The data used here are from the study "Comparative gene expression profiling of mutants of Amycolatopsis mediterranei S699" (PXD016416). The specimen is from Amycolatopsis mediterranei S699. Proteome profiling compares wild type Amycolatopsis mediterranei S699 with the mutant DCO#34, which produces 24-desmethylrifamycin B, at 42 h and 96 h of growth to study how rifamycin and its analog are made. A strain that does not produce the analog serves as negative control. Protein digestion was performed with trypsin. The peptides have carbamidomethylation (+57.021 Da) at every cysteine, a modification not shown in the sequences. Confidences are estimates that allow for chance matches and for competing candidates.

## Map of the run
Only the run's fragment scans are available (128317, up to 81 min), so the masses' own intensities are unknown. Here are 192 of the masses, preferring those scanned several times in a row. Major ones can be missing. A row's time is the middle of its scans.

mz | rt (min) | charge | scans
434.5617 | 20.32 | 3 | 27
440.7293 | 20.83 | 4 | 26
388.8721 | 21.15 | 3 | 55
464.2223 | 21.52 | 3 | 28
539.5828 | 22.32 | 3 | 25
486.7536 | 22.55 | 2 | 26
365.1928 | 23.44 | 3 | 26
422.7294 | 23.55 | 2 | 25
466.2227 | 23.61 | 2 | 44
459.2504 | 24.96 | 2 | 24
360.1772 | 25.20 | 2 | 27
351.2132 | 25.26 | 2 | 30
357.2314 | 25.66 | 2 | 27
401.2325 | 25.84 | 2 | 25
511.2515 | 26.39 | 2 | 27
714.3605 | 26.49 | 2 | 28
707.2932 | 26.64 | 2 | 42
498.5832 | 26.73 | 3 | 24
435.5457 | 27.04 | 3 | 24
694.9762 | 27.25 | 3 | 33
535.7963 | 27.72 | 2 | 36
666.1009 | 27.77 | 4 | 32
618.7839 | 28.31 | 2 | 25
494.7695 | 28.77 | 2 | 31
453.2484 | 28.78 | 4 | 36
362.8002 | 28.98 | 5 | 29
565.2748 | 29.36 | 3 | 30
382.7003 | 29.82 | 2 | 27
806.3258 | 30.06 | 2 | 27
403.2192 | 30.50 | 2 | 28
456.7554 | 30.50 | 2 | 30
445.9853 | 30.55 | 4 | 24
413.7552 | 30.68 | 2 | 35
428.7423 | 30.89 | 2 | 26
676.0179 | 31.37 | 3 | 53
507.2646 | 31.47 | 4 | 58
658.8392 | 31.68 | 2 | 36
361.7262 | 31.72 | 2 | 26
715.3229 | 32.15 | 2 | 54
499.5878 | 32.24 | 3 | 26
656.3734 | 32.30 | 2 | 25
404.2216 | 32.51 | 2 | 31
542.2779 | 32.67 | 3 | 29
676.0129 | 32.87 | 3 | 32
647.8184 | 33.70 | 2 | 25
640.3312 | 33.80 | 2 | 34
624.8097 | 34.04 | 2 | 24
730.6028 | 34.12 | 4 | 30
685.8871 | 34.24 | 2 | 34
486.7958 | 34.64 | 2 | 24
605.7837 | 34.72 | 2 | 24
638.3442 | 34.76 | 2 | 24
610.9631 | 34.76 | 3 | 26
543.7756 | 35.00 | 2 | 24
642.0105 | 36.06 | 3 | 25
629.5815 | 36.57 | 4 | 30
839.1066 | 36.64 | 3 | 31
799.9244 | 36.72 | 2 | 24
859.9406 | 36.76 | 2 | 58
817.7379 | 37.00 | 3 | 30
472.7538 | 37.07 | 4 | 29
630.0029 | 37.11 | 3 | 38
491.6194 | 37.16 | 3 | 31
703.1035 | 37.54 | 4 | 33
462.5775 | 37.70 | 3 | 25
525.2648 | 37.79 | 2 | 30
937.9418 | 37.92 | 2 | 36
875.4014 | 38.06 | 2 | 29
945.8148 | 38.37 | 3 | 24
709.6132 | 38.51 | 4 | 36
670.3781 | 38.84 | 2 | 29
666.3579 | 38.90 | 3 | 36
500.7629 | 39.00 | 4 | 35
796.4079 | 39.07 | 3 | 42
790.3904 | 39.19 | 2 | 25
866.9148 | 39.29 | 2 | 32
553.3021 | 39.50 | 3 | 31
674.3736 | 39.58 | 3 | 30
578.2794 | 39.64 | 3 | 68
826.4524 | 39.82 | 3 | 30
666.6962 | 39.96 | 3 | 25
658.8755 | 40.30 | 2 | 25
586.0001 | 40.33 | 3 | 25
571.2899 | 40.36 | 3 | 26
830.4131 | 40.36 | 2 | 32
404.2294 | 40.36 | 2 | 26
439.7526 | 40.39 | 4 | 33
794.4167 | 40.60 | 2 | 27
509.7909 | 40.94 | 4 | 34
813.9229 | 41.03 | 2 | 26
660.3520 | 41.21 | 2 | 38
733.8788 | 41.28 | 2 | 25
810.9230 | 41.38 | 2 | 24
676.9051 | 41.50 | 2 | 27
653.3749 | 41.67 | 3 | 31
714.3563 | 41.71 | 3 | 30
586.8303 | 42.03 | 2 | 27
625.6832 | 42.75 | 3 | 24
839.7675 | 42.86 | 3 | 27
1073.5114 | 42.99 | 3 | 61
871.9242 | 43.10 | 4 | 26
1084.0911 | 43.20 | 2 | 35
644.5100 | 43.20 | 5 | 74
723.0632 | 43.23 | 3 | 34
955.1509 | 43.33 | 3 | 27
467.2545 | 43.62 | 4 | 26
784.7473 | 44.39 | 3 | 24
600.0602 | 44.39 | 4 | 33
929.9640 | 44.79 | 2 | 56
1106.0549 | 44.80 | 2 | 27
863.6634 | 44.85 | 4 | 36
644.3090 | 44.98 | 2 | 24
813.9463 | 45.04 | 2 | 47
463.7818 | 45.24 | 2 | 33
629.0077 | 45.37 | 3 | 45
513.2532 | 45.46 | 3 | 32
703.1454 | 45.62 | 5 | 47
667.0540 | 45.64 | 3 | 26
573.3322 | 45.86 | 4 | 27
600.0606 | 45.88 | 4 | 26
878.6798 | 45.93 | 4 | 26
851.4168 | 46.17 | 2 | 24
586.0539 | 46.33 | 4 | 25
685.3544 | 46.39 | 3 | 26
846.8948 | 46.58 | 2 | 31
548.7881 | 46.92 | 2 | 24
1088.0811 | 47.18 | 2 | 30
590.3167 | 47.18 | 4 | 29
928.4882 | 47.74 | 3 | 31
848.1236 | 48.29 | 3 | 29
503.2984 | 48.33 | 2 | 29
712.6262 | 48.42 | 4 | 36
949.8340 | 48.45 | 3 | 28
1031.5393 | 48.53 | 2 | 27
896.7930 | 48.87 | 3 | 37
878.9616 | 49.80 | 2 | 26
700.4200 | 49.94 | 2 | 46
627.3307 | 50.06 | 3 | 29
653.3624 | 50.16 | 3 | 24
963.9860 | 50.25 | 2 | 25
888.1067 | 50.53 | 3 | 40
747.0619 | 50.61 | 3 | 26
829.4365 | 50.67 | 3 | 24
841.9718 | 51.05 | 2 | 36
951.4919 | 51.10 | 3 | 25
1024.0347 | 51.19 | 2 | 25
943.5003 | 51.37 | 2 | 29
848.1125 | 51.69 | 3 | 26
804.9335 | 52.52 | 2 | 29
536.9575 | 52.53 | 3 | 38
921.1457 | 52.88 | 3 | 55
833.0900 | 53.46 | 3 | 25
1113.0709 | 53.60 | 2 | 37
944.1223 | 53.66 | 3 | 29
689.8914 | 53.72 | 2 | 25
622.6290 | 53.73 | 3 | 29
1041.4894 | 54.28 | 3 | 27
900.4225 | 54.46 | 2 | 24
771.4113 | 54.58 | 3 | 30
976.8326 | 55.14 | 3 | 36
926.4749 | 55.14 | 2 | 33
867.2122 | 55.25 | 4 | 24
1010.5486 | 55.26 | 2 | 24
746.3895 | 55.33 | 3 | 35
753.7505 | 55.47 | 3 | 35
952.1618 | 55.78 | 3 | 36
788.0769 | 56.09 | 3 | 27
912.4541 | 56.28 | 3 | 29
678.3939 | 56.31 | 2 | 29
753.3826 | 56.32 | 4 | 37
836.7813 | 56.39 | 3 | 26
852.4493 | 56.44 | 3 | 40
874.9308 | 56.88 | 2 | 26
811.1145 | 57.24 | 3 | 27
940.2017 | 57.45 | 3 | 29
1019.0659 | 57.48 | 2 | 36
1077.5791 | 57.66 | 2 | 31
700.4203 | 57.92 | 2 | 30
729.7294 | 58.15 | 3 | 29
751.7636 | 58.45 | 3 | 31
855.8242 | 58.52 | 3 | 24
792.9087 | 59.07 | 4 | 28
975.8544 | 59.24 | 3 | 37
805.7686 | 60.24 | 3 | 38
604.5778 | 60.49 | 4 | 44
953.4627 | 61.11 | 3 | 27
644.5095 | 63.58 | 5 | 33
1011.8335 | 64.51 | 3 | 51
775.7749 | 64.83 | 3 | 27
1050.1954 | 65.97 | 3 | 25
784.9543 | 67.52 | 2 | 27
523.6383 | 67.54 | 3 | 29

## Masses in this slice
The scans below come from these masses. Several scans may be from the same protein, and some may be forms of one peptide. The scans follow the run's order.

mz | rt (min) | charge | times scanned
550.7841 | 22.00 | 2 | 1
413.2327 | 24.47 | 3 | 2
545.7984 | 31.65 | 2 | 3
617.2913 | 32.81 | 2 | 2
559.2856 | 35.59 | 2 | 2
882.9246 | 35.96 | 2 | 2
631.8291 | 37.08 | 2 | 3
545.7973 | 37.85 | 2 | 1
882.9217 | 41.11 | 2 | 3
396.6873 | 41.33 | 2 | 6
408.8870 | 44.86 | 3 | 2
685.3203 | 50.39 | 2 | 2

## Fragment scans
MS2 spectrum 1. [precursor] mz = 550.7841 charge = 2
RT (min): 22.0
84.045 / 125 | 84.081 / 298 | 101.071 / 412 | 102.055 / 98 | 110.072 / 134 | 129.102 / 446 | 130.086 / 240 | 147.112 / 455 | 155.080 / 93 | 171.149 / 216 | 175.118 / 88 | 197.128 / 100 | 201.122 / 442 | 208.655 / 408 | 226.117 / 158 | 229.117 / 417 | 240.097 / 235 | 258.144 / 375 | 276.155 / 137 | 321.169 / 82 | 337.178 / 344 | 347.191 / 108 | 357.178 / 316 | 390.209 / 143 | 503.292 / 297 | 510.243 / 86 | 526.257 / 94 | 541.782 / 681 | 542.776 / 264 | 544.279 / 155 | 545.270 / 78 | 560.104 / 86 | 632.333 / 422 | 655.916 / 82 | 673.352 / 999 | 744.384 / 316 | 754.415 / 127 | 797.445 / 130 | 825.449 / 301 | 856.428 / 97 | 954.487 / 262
Assignments:
  147.112 y1
  276.155 y2
  673.352 y7
  337.178 y7(2+)
  744.384 y8
  229.117 b2
  357.178 b3
  129.102 y1-18
  130.086 y1-17
  258.144 y2-18
  201.122 a2
  541.782 prec-18(2+)
  155.080 internal-PG
  226.117 internal-APG
  84.045 immonium E-18
  84.081 immonium K-17
  101.071 immonium Q
  102.055 immonium E
Sequences that fit: {"VEQAPGAATEK": 0.85, "something else": 0.15}

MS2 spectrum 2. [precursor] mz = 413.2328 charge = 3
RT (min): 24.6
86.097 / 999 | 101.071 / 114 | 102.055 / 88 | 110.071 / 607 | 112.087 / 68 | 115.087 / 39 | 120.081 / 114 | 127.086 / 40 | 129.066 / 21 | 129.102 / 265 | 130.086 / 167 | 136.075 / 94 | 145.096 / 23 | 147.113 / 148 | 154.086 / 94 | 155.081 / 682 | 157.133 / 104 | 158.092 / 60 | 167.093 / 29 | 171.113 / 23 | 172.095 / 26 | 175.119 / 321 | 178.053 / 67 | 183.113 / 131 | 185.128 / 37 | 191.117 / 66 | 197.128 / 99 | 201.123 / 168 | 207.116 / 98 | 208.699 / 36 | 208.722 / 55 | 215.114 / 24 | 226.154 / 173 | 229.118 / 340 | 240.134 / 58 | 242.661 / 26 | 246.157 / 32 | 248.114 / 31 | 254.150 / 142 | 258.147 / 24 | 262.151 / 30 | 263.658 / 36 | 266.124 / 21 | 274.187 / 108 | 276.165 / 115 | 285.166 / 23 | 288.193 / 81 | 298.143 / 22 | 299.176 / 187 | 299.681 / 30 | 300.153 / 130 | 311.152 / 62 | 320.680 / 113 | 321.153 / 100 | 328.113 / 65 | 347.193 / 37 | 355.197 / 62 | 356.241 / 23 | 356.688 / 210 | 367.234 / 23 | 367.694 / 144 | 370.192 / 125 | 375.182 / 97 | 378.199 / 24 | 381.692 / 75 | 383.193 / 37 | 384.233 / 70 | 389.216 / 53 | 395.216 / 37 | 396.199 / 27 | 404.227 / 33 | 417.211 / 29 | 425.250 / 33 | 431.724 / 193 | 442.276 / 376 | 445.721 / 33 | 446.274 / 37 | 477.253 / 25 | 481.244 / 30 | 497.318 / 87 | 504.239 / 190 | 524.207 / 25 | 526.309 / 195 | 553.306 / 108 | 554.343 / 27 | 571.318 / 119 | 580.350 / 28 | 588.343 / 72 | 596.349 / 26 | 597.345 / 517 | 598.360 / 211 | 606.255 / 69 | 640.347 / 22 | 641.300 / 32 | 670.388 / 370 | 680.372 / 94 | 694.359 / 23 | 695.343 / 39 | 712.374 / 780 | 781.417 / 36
Assignments: none made
Sequences that fit: no confident match
Part of the spectrum fits: RQVLTHDVDR, charge 3, m/z 413.56; its peaks: y1 175.119, b2 285.166, b3 384.233, y3 389.216, b4 497.318, y4 504.239, y5 641.300

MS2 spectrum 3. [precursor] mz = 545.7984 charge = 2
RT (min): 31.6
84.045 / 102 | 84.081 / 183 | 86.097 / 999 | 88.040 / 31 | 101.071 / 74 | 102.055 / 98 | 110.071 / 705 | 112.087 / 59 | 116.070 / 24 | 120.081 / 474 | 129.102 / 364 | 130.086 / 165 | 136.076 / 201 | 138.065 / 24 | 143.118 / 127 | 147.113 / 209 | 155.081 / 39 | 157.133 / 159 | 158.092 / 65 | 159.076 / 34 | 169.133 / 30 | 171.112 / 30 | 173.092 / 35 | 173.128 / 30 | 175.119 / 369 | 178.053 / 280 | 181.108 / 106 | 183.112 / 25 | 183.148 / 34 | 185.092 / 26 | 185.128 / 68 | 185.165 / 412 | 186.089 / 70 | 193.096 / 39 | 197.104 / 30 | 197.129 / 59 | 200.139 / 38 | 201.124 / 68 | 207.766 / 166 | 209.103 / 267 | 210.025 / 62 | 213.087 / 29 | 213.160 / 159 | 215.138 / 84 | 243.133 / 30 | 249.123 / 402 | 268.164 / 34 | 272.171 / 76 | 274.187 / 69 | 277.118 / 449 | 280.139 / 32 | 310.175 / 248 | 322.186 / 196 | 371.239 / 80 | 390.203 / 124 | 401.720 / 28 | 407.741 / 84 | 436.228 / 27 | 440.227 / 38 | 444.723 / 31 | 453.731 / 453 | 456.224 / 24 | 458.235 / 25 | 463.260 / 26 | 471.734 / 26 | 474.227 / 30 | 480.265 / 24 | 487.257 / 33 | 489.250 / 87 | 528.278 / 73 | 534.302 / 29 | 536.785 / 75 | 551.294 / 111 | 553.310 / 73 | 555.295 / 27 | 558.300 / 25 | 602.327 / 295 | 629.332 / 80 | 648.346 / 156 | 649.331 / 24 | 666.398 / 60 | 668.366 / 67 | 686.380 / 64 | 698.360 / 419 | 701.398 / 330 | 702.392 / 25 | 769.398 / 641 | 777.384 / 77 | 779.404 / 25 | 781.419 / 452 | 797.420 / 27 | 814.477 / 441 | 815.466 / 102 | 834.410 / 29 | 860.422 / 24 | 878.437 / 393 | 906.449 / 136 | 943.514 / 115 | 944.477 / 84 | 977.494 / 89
Assignments:
  175.119 y1
  274.187 y2
  371.239 y3
  534.302 y4
  648.346 y5
  777.384 y6
  878.437 y7
  977.494 y8
  489.250 y8(2+)
  213.160 b2
  158.092 y1-17
  860.422 y7-18
  185.165 a2
  536.785 prec-18(2+)
  84.045 immonium E-18
  86.097 immonium L/I
  102.055 immonium E
  112.087 immonium R-17
  136.076 immonium Y
Sequences that fit: {"LVTENYPVR": 0.99}
Likely also present: FELVSRPDK, charge 2, m/z 545.80; its peaks: y1 147.113, b2 277.118, b3 390.203, y5 602.327, y6 701.398, y7 814.477, y8 943.514, b8 944.477

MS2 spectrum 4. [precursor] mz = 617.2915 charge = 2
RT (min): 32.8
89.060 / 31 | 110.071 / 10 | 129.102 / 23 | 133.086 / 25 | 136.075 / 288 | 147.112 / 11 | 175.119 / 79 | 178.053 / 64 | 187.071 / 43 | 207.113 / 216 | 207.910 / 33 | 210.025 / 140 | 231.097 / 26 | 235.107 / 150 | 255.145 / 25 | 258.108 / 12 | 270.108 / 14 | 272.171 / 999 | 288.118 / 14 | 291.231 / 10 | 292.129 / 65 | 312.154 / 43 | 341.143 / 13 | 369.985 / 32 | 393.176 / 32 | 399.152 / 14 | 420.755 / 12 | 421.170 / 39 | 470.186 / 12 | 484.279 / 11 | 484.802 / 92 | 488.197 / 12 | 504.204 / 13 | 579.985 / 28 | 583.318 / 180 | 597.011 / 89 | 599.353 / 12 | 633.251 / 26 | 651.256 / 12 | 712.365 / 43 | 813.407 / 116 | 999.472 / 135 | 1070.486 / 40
Assignments:
  175.119 y1
  272.171 y2
  583.318 y5
  712.365 y6
  813.407 y7
  999.472 y9
  235.107 b2
  292.129 b3
  421.170 b4
  651.256 b6
  255.145 y2-17
  504.204 b5-18
  633.251 b6-18
  207.113 a2
  393.176 a4
  187.071 internal-GE
  231.097 internal-ET
  258.108 internal-AGE
  270.108 internal-GET-18
  288.118 internal-GET
  312.154 internal-PVD
  136.075 immonium Y
Sequences that fit: {"YAGETEPVDPR": 0.99}

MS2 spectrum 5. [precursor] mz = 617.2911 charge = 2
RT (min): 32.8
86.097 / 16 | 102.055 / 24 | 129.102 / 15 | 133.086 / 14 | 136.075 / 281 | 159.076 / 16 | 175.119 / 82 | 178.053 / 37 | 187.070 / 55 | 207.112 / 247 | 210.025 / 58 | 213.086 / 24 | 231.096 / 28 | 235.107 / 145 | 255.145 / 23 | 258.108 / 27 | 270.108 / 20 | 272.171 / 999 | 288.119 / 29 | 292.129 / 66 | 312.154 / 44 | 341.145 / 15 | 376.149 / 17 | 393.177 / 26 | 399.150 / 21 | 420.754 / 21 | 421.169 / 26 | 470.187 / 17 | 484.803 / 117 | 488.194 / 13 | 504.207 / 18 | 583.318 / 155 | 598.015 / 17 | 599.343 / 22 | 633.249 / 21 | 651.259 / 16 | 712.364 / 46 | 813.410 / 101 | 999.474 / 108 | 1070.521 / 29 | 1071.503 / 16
Same precursor as scan 4 and at about the same time. Recurring here: that scan's b4, b6, y1, y2, y5, y6, y7 and y9.
Assignments:
  175.119 y1
  272.171 y2
  583.318 y5
  712.364 y6
  813.410 y7
  999.474 y9
  1070.521 y10
  235.107 b2
  292.129 b3
  421.169 b4
  651.259 b6
  255.145 y2-17
  504.207 b5-18
  633.249 b6-18
  207.112 a2
  393.177 a4
  159.076 internal-GE-28
  187.070 internal-GE
  213.086 internal-DP
  231.096 internal-ET
  258.108 internal-AGE
  270.108 internal-GET-18
  288.119 internal-GET
  312.154 internal-PVD
  102.055 immonium E
  136.075 immonium Y
Sequences that fit: {"YAGETEPVDPR": 0.99}

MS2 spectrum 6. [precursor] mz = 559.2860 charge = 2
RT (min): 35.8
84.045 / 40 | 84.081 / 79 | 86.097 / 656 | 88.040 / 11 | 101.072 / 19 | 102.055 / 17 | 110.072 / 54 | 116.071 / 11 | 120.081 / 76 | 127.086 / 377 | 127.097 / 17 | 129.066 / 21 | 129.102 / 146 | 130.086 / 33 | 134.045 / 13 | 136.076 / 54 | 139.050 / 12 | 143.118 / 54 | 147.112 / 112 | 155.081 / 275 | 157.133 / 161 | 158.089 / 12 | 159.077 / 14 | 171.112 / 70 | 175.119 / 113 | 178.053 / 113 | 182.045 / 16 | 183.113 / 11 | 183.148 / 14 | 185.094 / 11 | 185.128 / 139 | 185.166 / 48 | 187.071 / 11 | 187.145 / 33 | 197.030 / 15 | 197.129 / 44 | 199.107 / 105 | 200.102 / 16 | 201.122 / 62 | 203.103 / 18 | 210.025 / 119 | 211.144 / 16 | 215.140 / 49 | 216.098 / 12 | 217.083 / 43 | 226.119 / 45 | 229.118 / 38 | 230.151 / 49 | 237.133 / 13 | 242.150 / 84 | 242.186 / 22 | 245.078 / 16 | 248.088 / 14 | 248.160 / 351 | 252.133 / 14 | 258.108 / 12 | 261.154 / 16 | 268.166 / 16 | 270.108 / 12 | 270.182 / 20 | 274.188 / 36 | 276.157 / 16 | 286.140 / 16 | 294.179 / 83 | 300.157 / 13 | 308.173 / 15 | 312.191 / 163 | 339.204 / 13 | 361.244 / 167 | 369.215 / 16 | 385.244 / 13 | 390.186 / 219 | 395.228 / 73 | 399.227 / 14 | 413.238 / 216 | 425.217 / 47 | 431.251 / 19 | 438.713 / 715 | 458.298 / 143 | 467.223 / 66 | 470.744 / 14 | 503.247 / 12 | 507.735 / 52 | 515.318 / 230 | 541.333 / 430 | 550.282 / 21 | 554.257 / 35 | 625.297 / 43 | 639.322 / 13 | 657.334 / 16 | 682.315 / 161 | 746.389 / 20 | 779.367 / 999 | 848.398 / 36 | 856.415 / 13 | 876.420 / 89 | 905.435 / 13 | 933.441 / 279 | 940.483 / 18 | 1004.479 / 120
Assignments:
  175.119 y1
  425.217 y3
  554.257 y4
  625.297 y5
  682.315 y6
  779.367 y7
  390.186 y7(2+)
  876.420 y8
  438.713 y8(2+)
  933.441 y9
  467.223 y9(2+)
  1004.479 y10
  185.128 b2
  242.150 b3
  339.204 b4
  157.133 a2
  550.282 prec-18(2+)
  101.072 internal-AG-28
  127.086 internal-GP-28
  129.066 internal-AG
  155.081 internal-GP
  217.083 internal-ES
  226.119 internal-AGP
  252.133 internal-GPP
  258.108 internal-GAE
  84.045 immonium E-18
  86.097 immonium L/I
  102.055 immonium E
  136.076 immonium Y
Sequences that fit: {"LAGPPGAESYR": 0.99}

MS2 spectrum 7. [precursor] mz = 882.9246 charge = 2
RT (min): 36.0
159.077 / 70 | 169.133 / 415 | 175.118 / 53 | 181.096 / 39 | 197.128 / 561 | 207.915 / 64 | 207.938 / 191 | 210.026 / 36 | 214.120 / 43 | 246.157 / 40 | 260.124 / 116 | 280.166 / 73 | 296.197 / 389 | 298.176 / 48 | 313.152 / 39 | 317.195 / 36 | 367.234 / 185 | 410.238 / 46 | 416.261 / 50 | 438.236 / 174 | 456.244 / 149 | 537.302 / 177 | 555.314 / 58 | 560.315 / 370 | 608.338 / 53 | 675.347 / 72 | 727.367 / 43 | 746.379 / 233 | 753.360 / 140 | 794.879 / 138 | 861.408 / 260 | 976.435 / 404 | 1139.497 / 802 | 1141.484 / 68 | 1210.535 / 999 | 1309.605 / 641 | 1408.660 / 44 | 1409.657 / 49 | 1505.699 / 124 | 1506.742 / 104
Assignments:
  175.118 y1
  246.157 y2
  317.195 y3
  416.261 y4
  560.315 y6
  675.347 y7
  746.379 y8
  861.408 y9
  976.435 y10
  1139.497 y11
  1210.535 y12
  1309.605 y13
  1408.660 y14
  753.360 y15(2+)
  159.077 b2
  260.124 b3
  456.244 b5
  555.314 b6
  794.879 y16-18(2+)
  438.236 b5-18
  537.302 b6-18
  608.338 b7-18
  169.133 internal-PV-28
  197.128 internal-PV
  280.166 internal-TPV-18
  296.197 internal-PVV
  298.176 internal-TPV
  367.234 internal-PVVA
  1409.657 y14 isotope
Sequences that fit: {"TGTPVVAYDDADGSVAAR": 0.99}

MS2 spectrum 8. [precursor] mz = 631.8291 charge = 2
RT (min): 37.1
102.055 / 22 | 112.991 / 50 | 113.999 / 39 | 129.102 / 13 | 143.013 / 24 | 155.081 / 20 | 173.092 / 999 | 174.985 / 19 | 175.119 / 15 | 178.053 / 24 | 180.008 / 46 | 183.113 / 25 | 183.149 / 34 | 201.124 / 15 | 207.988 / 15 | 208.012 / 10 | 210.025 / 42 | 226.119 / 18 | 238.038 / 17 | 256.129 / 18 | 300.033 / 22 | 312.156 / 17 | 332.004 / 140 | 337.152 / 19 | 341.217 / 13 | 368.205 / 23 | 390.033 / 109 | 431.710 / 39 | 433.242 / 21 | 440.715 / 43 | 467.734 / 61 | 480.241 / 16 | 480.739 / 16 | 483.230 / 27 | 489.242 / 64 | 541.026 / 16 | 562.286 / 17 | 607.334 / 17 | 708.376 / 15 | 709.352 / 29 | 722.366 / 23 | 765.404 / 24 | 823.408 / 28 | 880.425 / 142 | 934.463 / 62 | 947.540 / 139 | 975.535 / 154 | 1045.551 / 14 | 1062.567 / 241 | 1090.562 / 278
Assignments:
  173.092 y2
  483.230 b4
  823.408 b8
  880.425 b9
  440.715 b9(2+)
  489.242 b10(2+)
  1090.562 b11
  155.081 y2-18
  431.710 b9-18(2+)
  480.241 b10-18(2+)
  1062.567 a11
  256.129 internal-TGP
  368.205 internal-PNR
  480.739 b10-18(2+) isotope
Sequences that fit: {"DPNRPAATGPLPG": 0.99}

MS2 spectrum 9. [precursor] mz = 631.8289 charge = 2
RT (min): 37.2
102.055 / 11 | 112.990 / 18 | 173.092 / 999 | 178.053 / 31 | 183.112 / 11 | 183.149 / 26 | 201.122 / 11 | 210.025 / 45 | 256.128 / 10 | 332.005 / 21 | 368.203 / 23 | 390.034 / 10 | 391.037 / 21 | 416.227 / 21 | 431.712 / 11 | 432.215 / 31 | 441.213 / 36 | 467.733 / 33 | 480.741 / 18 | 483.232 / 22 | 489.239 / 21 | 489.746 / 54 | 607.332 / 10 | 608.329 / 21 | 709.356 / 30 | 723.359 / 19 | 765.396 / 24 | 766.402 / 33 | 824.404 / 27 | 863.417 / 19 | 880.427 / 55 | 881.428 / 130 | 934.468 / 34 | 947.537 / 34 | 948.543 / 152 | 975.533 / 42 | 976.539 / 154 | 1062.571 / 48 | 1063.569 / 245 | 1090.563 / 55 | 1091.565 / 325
Same precursor as scan 8 and at about the same time. Shared peaks include scan 8's b4, b9, b10(2+), b11 and y2.
Assignments:
  173.092 y2
  483.232 b4
  880.427 b9
  489.239 b10(2+)
  1090.563 b11
  431.712 b9-18(2+)
  1062.571 a11
  256.128 internal-TGP
  368.203 internal-PNR
  607.332 internal-PNRPAA
Sequences that fit: {"DPNRPAATGPLPG": 0.90}

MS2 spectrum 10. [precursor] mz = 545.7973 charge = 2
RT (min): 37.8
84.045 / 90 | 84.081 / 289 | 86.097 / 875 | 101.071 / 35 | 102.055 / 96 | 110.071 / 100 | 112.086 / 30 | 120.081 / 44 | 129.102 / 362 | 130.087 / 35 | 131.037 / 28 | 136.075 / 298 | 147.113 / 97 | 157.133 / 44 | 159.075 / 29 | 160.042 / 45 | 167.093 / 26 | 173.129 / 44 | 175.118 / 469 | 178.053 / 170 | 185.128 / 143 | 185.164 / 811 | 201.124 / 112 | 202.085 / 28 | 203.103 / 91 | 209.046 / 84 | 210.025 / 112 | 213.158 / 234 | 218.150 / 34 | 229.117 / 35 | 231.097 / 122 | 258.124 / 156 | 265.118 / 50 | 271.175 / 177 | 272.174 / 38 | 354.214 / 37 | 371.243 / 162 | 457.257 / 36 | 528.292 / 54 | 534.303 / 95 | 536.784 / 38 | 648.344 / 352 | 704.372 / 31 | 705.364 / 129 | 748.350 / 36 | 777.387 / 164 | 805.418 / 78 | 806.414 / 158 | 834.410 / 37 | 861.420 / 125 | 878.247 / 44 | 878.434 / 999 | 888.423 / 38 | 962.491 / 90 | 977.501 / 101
Same precursor as scan 3, but 6 min later. Recurring here: scan 3's b2, y1, y3, y4, y5, y6, y7 and y8.
Assignments:
  175.118 y1
  371.243 y3
  534.303 y4
  648.344 y5
  777.387 y6
  878.434 y7
  977.501 y8
  213.158 b2
  354.214 y3-17
  185.164 a2
  173.129 internal-VT-28
  201.124 internal-VT
  203.103 internal-TE-28
  231.097 internal-TE
  84.045 immonium E-18
  86.097 immonium L/I
  102.055 immonium E
  112.086 immonium R-17
  136.075 immonium Y
Sequences that fit: {"LVTENYPVR": 0.99}

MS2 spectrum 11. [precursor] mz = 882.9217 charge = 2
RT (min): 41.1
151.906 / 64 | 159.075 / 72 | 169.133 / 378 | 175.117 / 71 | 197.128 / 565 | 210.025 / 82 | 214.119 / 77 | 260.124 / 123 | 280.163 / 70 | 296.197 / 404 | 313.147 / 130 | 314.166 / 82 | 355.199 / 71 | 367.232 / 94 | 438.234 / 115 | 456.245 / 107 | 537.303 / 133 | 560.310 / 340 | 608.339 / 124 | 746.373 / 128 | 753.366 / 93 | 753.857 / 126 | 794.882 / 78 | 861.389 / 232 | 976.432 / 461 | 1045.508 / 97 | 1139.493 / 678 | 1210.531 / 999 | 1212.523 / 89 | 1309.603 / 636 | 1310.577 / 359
Same precursor as scan 7, but 5 min later. Shared peaks include scan 7's y6, y8, y9, y10, y11, y12, y13 and y15(2+).
Assignments:
  175.117 y1
  560.310 y6
  746.373 y8
  861.389 y9
  976.432 y10
  1139.493 y11
  1210.531 y12
  1309.603 y13
  753.366 y15(2+)
  159.075 b2
  260.124 b3
  456.245 b5
  794.882 y16-18(2+)
  438.234 b5-18
  537.303 b6-18
  608.339 b7-18
  169.133 internal-PV-28
  197.128 internal-PV
  296.197 internal-PVV
  355.199 internal-GTPV
  367.232 internal-PVVA
Sequences that fit: {"TGTPVVAYDDADGSVAAR": 0.99}

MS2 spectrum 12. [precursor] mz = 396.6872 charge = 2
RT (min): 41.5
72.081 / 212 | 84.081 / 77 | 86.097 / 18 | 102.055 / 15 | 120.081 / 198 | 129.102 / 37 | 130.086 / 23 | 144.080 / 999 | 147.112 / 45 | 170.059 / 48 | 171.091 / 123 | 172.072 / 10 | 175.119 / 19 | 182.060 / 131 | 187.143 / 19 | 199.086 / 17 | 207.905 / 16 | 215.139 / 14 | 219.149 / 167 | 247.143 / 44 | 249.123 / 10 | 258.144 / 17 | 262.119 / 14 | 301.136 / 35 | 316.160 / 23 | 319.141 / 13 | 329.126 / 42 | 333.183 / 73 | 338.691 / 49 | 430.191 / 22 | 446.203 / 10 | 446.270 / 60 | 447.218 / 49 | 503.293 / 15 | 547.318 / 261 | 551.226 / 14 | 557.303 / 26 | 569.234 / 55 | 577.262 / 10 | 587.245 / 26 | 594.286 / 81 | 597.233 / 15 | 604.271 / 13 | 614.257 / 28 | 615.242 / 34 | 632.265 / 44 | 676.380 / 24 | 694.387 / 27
Assignments: none made
Sequences that fit: not identified

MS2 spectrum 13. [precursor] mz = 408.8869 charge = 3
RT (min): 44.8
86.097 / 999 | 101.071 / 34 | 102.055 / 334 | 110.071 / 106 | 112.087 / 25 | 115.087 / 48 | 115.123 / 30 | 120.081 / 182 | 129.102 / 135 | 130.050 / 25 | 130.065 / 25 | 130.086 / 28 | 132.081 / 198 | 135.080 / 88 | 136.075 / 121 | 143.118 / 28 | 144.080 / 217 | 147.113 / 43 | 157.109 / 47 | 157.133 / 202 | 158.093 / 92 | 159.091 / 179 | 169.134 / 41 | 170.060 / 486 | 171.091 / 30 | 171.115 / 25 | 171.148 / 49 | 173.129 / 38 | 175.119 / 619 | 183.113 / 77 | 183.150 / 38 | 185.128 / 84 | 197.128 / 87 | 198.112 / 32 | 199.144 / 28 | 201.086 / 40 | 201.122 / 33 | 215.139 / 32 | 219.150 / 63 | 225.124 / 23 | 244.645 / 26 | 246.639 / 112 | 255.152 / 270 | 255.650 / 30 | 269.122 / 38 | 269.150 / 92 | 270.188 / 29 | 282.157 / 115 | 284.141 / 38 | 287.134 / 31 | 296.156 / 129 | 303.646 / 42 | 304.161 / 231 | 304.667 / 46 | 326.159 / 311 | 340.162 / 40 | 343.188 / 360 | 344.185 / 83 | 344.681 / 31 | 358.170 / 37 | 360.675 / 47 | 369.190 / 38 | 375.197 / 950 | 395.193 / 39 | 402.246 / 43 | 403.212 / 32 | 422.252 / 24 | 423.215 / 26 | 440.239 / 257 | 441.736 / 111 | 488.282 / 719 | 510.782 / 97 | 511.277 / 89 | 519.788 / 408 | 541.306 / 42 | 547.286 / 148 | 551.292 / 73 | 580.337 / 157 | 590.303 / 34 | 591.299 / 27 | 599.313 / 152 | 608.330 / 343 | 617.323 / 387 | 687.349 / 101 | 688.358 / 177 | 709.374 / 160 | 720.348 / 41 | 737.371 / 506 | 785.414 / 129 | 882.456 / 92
Assignments:
  175.119 y1
  304.161 y2
  375.197 y3
  488.282 y4
  244.645 y4(2+)
  617.323 y5
  688.358 y6
  344.681 y6(2+)
  785.414 y7
  441.736 y8(2+)
  519.788 y9(2+)
  343.188 b2
  440.239 b3
  269.150 b4(2+)
  608.330 b5
  304.667 b5(2+)
  737.371 b6
  369.190 b6(2+)
  157.109 y1-18
  158.093 y1-17
  287.134 y2-17
  358.170 y3-17
  599.313 y5-18
  510.782 y9-18(2+)
  511.277 y9-17(2+)
  326.159 b2-17
  423.215 b3-17
  591.299 b5-17
  296.156 b5-17(2+)
  720.348 b6-17
  360.675 b6-17(2+)
  580.337 a5
  709.374 a6
  403.212 prec-17(3+)
  157.133 internal-LA-28
  185.128 internal-LA
  201.086 internal-AE
  395.193 internal-PPAE
  422.252 internal-RPPA
  86.097 immonium L/I
  102.055 immonium E
  112.087 immonium R-17
  159.091 immonium W
Sequences that fit: {"WRPPAELAER": 0.99}

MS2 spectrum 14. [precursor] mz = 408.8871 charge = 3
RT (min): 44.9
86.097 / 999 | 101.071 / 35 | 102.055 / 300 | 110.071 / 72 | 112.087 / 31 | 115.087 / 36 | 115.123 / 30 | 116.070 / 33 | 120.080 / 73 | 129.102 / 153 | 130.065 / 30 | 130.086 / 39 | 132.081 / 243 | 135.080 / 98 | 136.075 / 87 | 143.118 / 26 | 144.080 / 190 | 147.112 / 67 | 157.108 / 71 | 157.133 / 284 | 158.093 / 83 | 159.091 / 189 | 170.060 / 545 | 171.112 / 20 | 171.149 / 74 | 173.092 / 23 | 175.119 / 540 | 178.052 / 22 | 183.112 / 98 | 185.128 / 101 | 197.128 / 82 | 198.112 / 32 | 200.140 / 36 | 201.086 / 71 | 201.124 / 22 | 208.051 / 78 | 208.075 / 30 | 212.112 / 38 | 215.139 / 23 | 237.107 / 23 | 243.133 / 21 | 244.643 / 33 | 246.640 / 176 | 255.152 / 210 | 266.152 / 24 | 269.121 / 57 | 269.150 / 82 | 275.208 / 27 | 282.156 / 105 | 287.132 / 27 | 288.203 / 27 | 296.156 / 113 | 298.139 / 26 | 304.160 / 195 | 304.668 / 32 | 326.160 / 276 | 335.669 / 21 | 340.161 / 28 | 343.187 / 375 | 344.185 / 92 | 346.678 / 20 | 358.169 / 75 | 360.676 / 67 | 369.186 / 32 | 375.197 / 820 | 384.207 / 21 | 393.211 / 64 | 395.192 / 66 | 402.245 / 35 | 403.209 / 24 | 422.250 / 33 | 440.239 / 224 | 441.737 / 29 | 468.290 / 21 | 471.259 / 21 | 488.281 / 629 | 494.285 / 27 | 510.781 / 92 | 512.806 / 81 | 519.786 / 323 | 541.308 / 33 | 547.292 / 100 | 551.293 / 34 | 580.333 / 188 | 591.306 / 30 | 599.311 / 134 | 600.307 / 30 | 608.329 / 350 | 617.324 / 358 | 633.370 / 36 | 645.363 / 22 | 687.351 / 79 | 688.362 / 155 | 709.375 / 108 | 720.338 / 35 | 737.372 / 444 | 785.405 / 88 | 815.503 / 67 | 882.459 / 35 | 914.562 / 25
The same precursor as scan 13 and at about the same time. Recurring here: scan 13's y3, y4, y4(2+), y5, y6, y7, y8(2+) and y9(2+).
Assignments:
  175.119 y1
  304.160 y2
  375.197 y3
  488.281 y4
  244.643 y4(2+)
  617.324 y5
  688.362 y6
  785.405 y7
  393.211 y7(2+)
  882.459 y8
  441.737 y8(2+)
  519.786 y9(2+)
  343.187 b2
  440.239 b3
  269.150 b4(2+)
  608.329 b5
  304.668 b5(2+)
  737.372 b6
  369.186 b6(2+)
  157.108 y1-18
  158.093 y1-17
  287.132 y2-17
  358.169 y3-17
  471.259 y4-17
  599.311 y5-18
  384.207 y7-18(2+)
  510.781 y9-18(2+)
  326.160 b2-17
  212.112 b3-17(2+)
  591.306 b5-17
  296.156 b5-17(2+)
  720.338 b6-17
  360.676 b6-17(2+)
  580.333 a5
  709.375 a6
  403.209 prec-17(3+)
  157.133 internal-LA-28
  173.092 internal-AE-28
  185.128 internal-LA
  201.086 internal-AE
  215.139 internal-EL-28
  243.133 internal-EL
  298.139 internal-PAE
  395.192 internal-PPAE
  422.250 internal-RPPA
  86.097 immonium L/I
  102.055 immonium E
  112.087 immonium R-17
  159.091 immonium W
Sequences that fit: {"WRPPAELAER": 0.99}

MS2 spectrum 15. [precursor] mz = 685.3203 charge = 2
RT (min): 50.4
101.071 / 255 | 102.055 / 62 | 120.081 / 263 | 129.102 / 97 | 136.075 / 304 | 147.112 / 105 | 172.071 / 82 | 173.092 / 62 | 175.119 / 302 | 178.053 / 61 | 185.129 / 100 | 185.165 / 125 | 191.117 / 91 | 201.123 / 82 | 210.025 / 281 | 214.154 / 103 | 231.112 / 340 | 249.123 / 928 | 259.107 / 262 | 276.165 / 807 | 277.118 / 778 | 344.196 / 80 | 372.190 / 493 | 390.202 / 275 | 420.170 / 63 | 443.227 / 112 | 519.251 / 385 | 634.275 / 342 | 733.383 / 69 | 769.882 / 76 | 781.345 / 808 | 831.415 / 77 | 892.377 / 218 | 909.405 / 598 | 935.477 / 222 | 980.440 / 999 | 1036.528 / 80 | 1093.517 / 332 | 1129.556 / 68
Assignments:
  175.119 y1
  276.165 y2
  519.251 y4
  634.275 y5
  781.345 y6
  909.405 y7
  980.440 y8
  1093.517 y9
  277.118 b2
  390.202 b3
  892.377 y7-17
  259.107 b2-18
  372.190 b3-18
  443.227 b4-18
  102.055 a1
  249.123 a2
  185.129 internal-LA
  101.071 immonium Q
  120.081 immonium F
Sequences that fit: {"EFLAQFDQDTR": 0.99}

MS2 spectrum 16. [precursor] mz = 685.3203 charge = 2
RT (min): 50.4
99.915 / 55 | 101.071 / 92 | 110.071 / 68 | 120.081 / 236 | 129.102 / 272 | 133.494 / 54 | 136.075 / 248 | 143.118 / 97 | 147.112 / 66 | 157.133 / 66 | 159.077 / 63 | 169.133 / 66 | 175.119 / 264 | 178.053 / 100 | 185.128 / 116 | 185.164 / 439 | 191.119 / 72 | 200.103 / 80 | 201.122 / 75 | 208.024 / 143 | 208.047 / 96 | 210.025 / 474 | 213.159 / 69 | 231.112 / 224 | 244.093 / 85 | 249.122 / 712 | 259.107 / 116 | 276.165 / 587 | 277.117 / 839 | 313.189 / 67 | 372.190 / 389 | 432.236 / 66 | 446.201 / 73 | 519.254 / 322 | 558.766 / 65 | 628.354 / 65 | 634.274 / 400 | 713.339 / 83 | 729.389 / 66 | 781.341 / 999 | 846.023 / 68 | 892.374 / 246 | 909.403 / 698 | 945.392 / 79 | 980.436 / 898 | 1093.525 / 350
Same precursor as scan 15 and at about the same time. The peaks in common include that scan's y1, y2, y4, y5, y6, y7, y8 and y9.
Assignments:
  175.119 y1
  276.165 y2
  519.254 y4
  634.274 y5
  781.341 y6
  909.403 y7
  980.436 y8
  1093.525 y9
  277.117 b2
  892.374 y7-17
  446.201 y7-18(2+)
  259.107 b2-18
  372.190 b3-18
  249.122 a2
  157.133 internal-LA-28
  185.128 internal-LA
  200.103 internal-AQ
  244.093 internal-DQ
  101.071 immonium Q
  120.081 immonium F
Sequences that fit: {"EFLAQFDQDTR": 0.99}

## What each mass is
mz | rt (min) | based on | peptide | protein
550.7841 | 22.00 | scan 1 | VEQAPGAATEK | ATP-dependent helicase DinG (A0A9R0P4Y1)
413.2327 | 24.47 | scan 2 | not assigned | -
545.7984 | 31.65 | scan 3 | LVTENYPVR | vapC
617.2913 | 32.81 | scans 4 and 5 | YAGETEPVDPR | Rhodanese-like protein (A0A9R0U7R9)
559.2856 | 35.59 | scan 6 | LAGPPGAESYR | Rhodanese-like protein (A0A9R0U7R9)
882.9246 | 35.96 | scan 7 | TGTPVVAYDDADGSVAAR | Rhodanese-like protein (A0A9R0U7R9)
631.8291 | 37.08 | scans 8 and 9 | DPNRPAATGPLPG | Rhodanese-like protein (A0A9R0U7R9)
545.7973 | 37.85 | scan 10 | LVTENYPVR | vapC
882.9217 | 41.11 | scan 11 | TGTPVVAYDDADGSVAAR | Rhodanese-like protein (A0A9R0U7R9)
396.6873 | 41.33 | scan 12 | not assigned | -
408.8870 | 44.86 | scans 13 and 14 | WRPPAELAER | Rhodanese-like protein (A0A9R0U7R9)
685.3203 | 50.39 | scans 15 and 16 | EFLAQFDQDTR | vapC

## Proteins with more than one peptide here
- Scans 3, 10, 15 and 16: 2 peptides of Ribonuclease VapC (vapC, A0A9R0P5G1). These scans cover residues 65-75 and 95-103 of its 147 residues.
- Scans 4, 5, 6, 7, 8, 9, 11, 13 and 14: 5 peptides of Rhodanese-like protein (RAM_12295, A0A9R0U7R9). These scans cover residues 31-41, 86-103, 178-188, 210-219 and 269-281 of its 281 residues.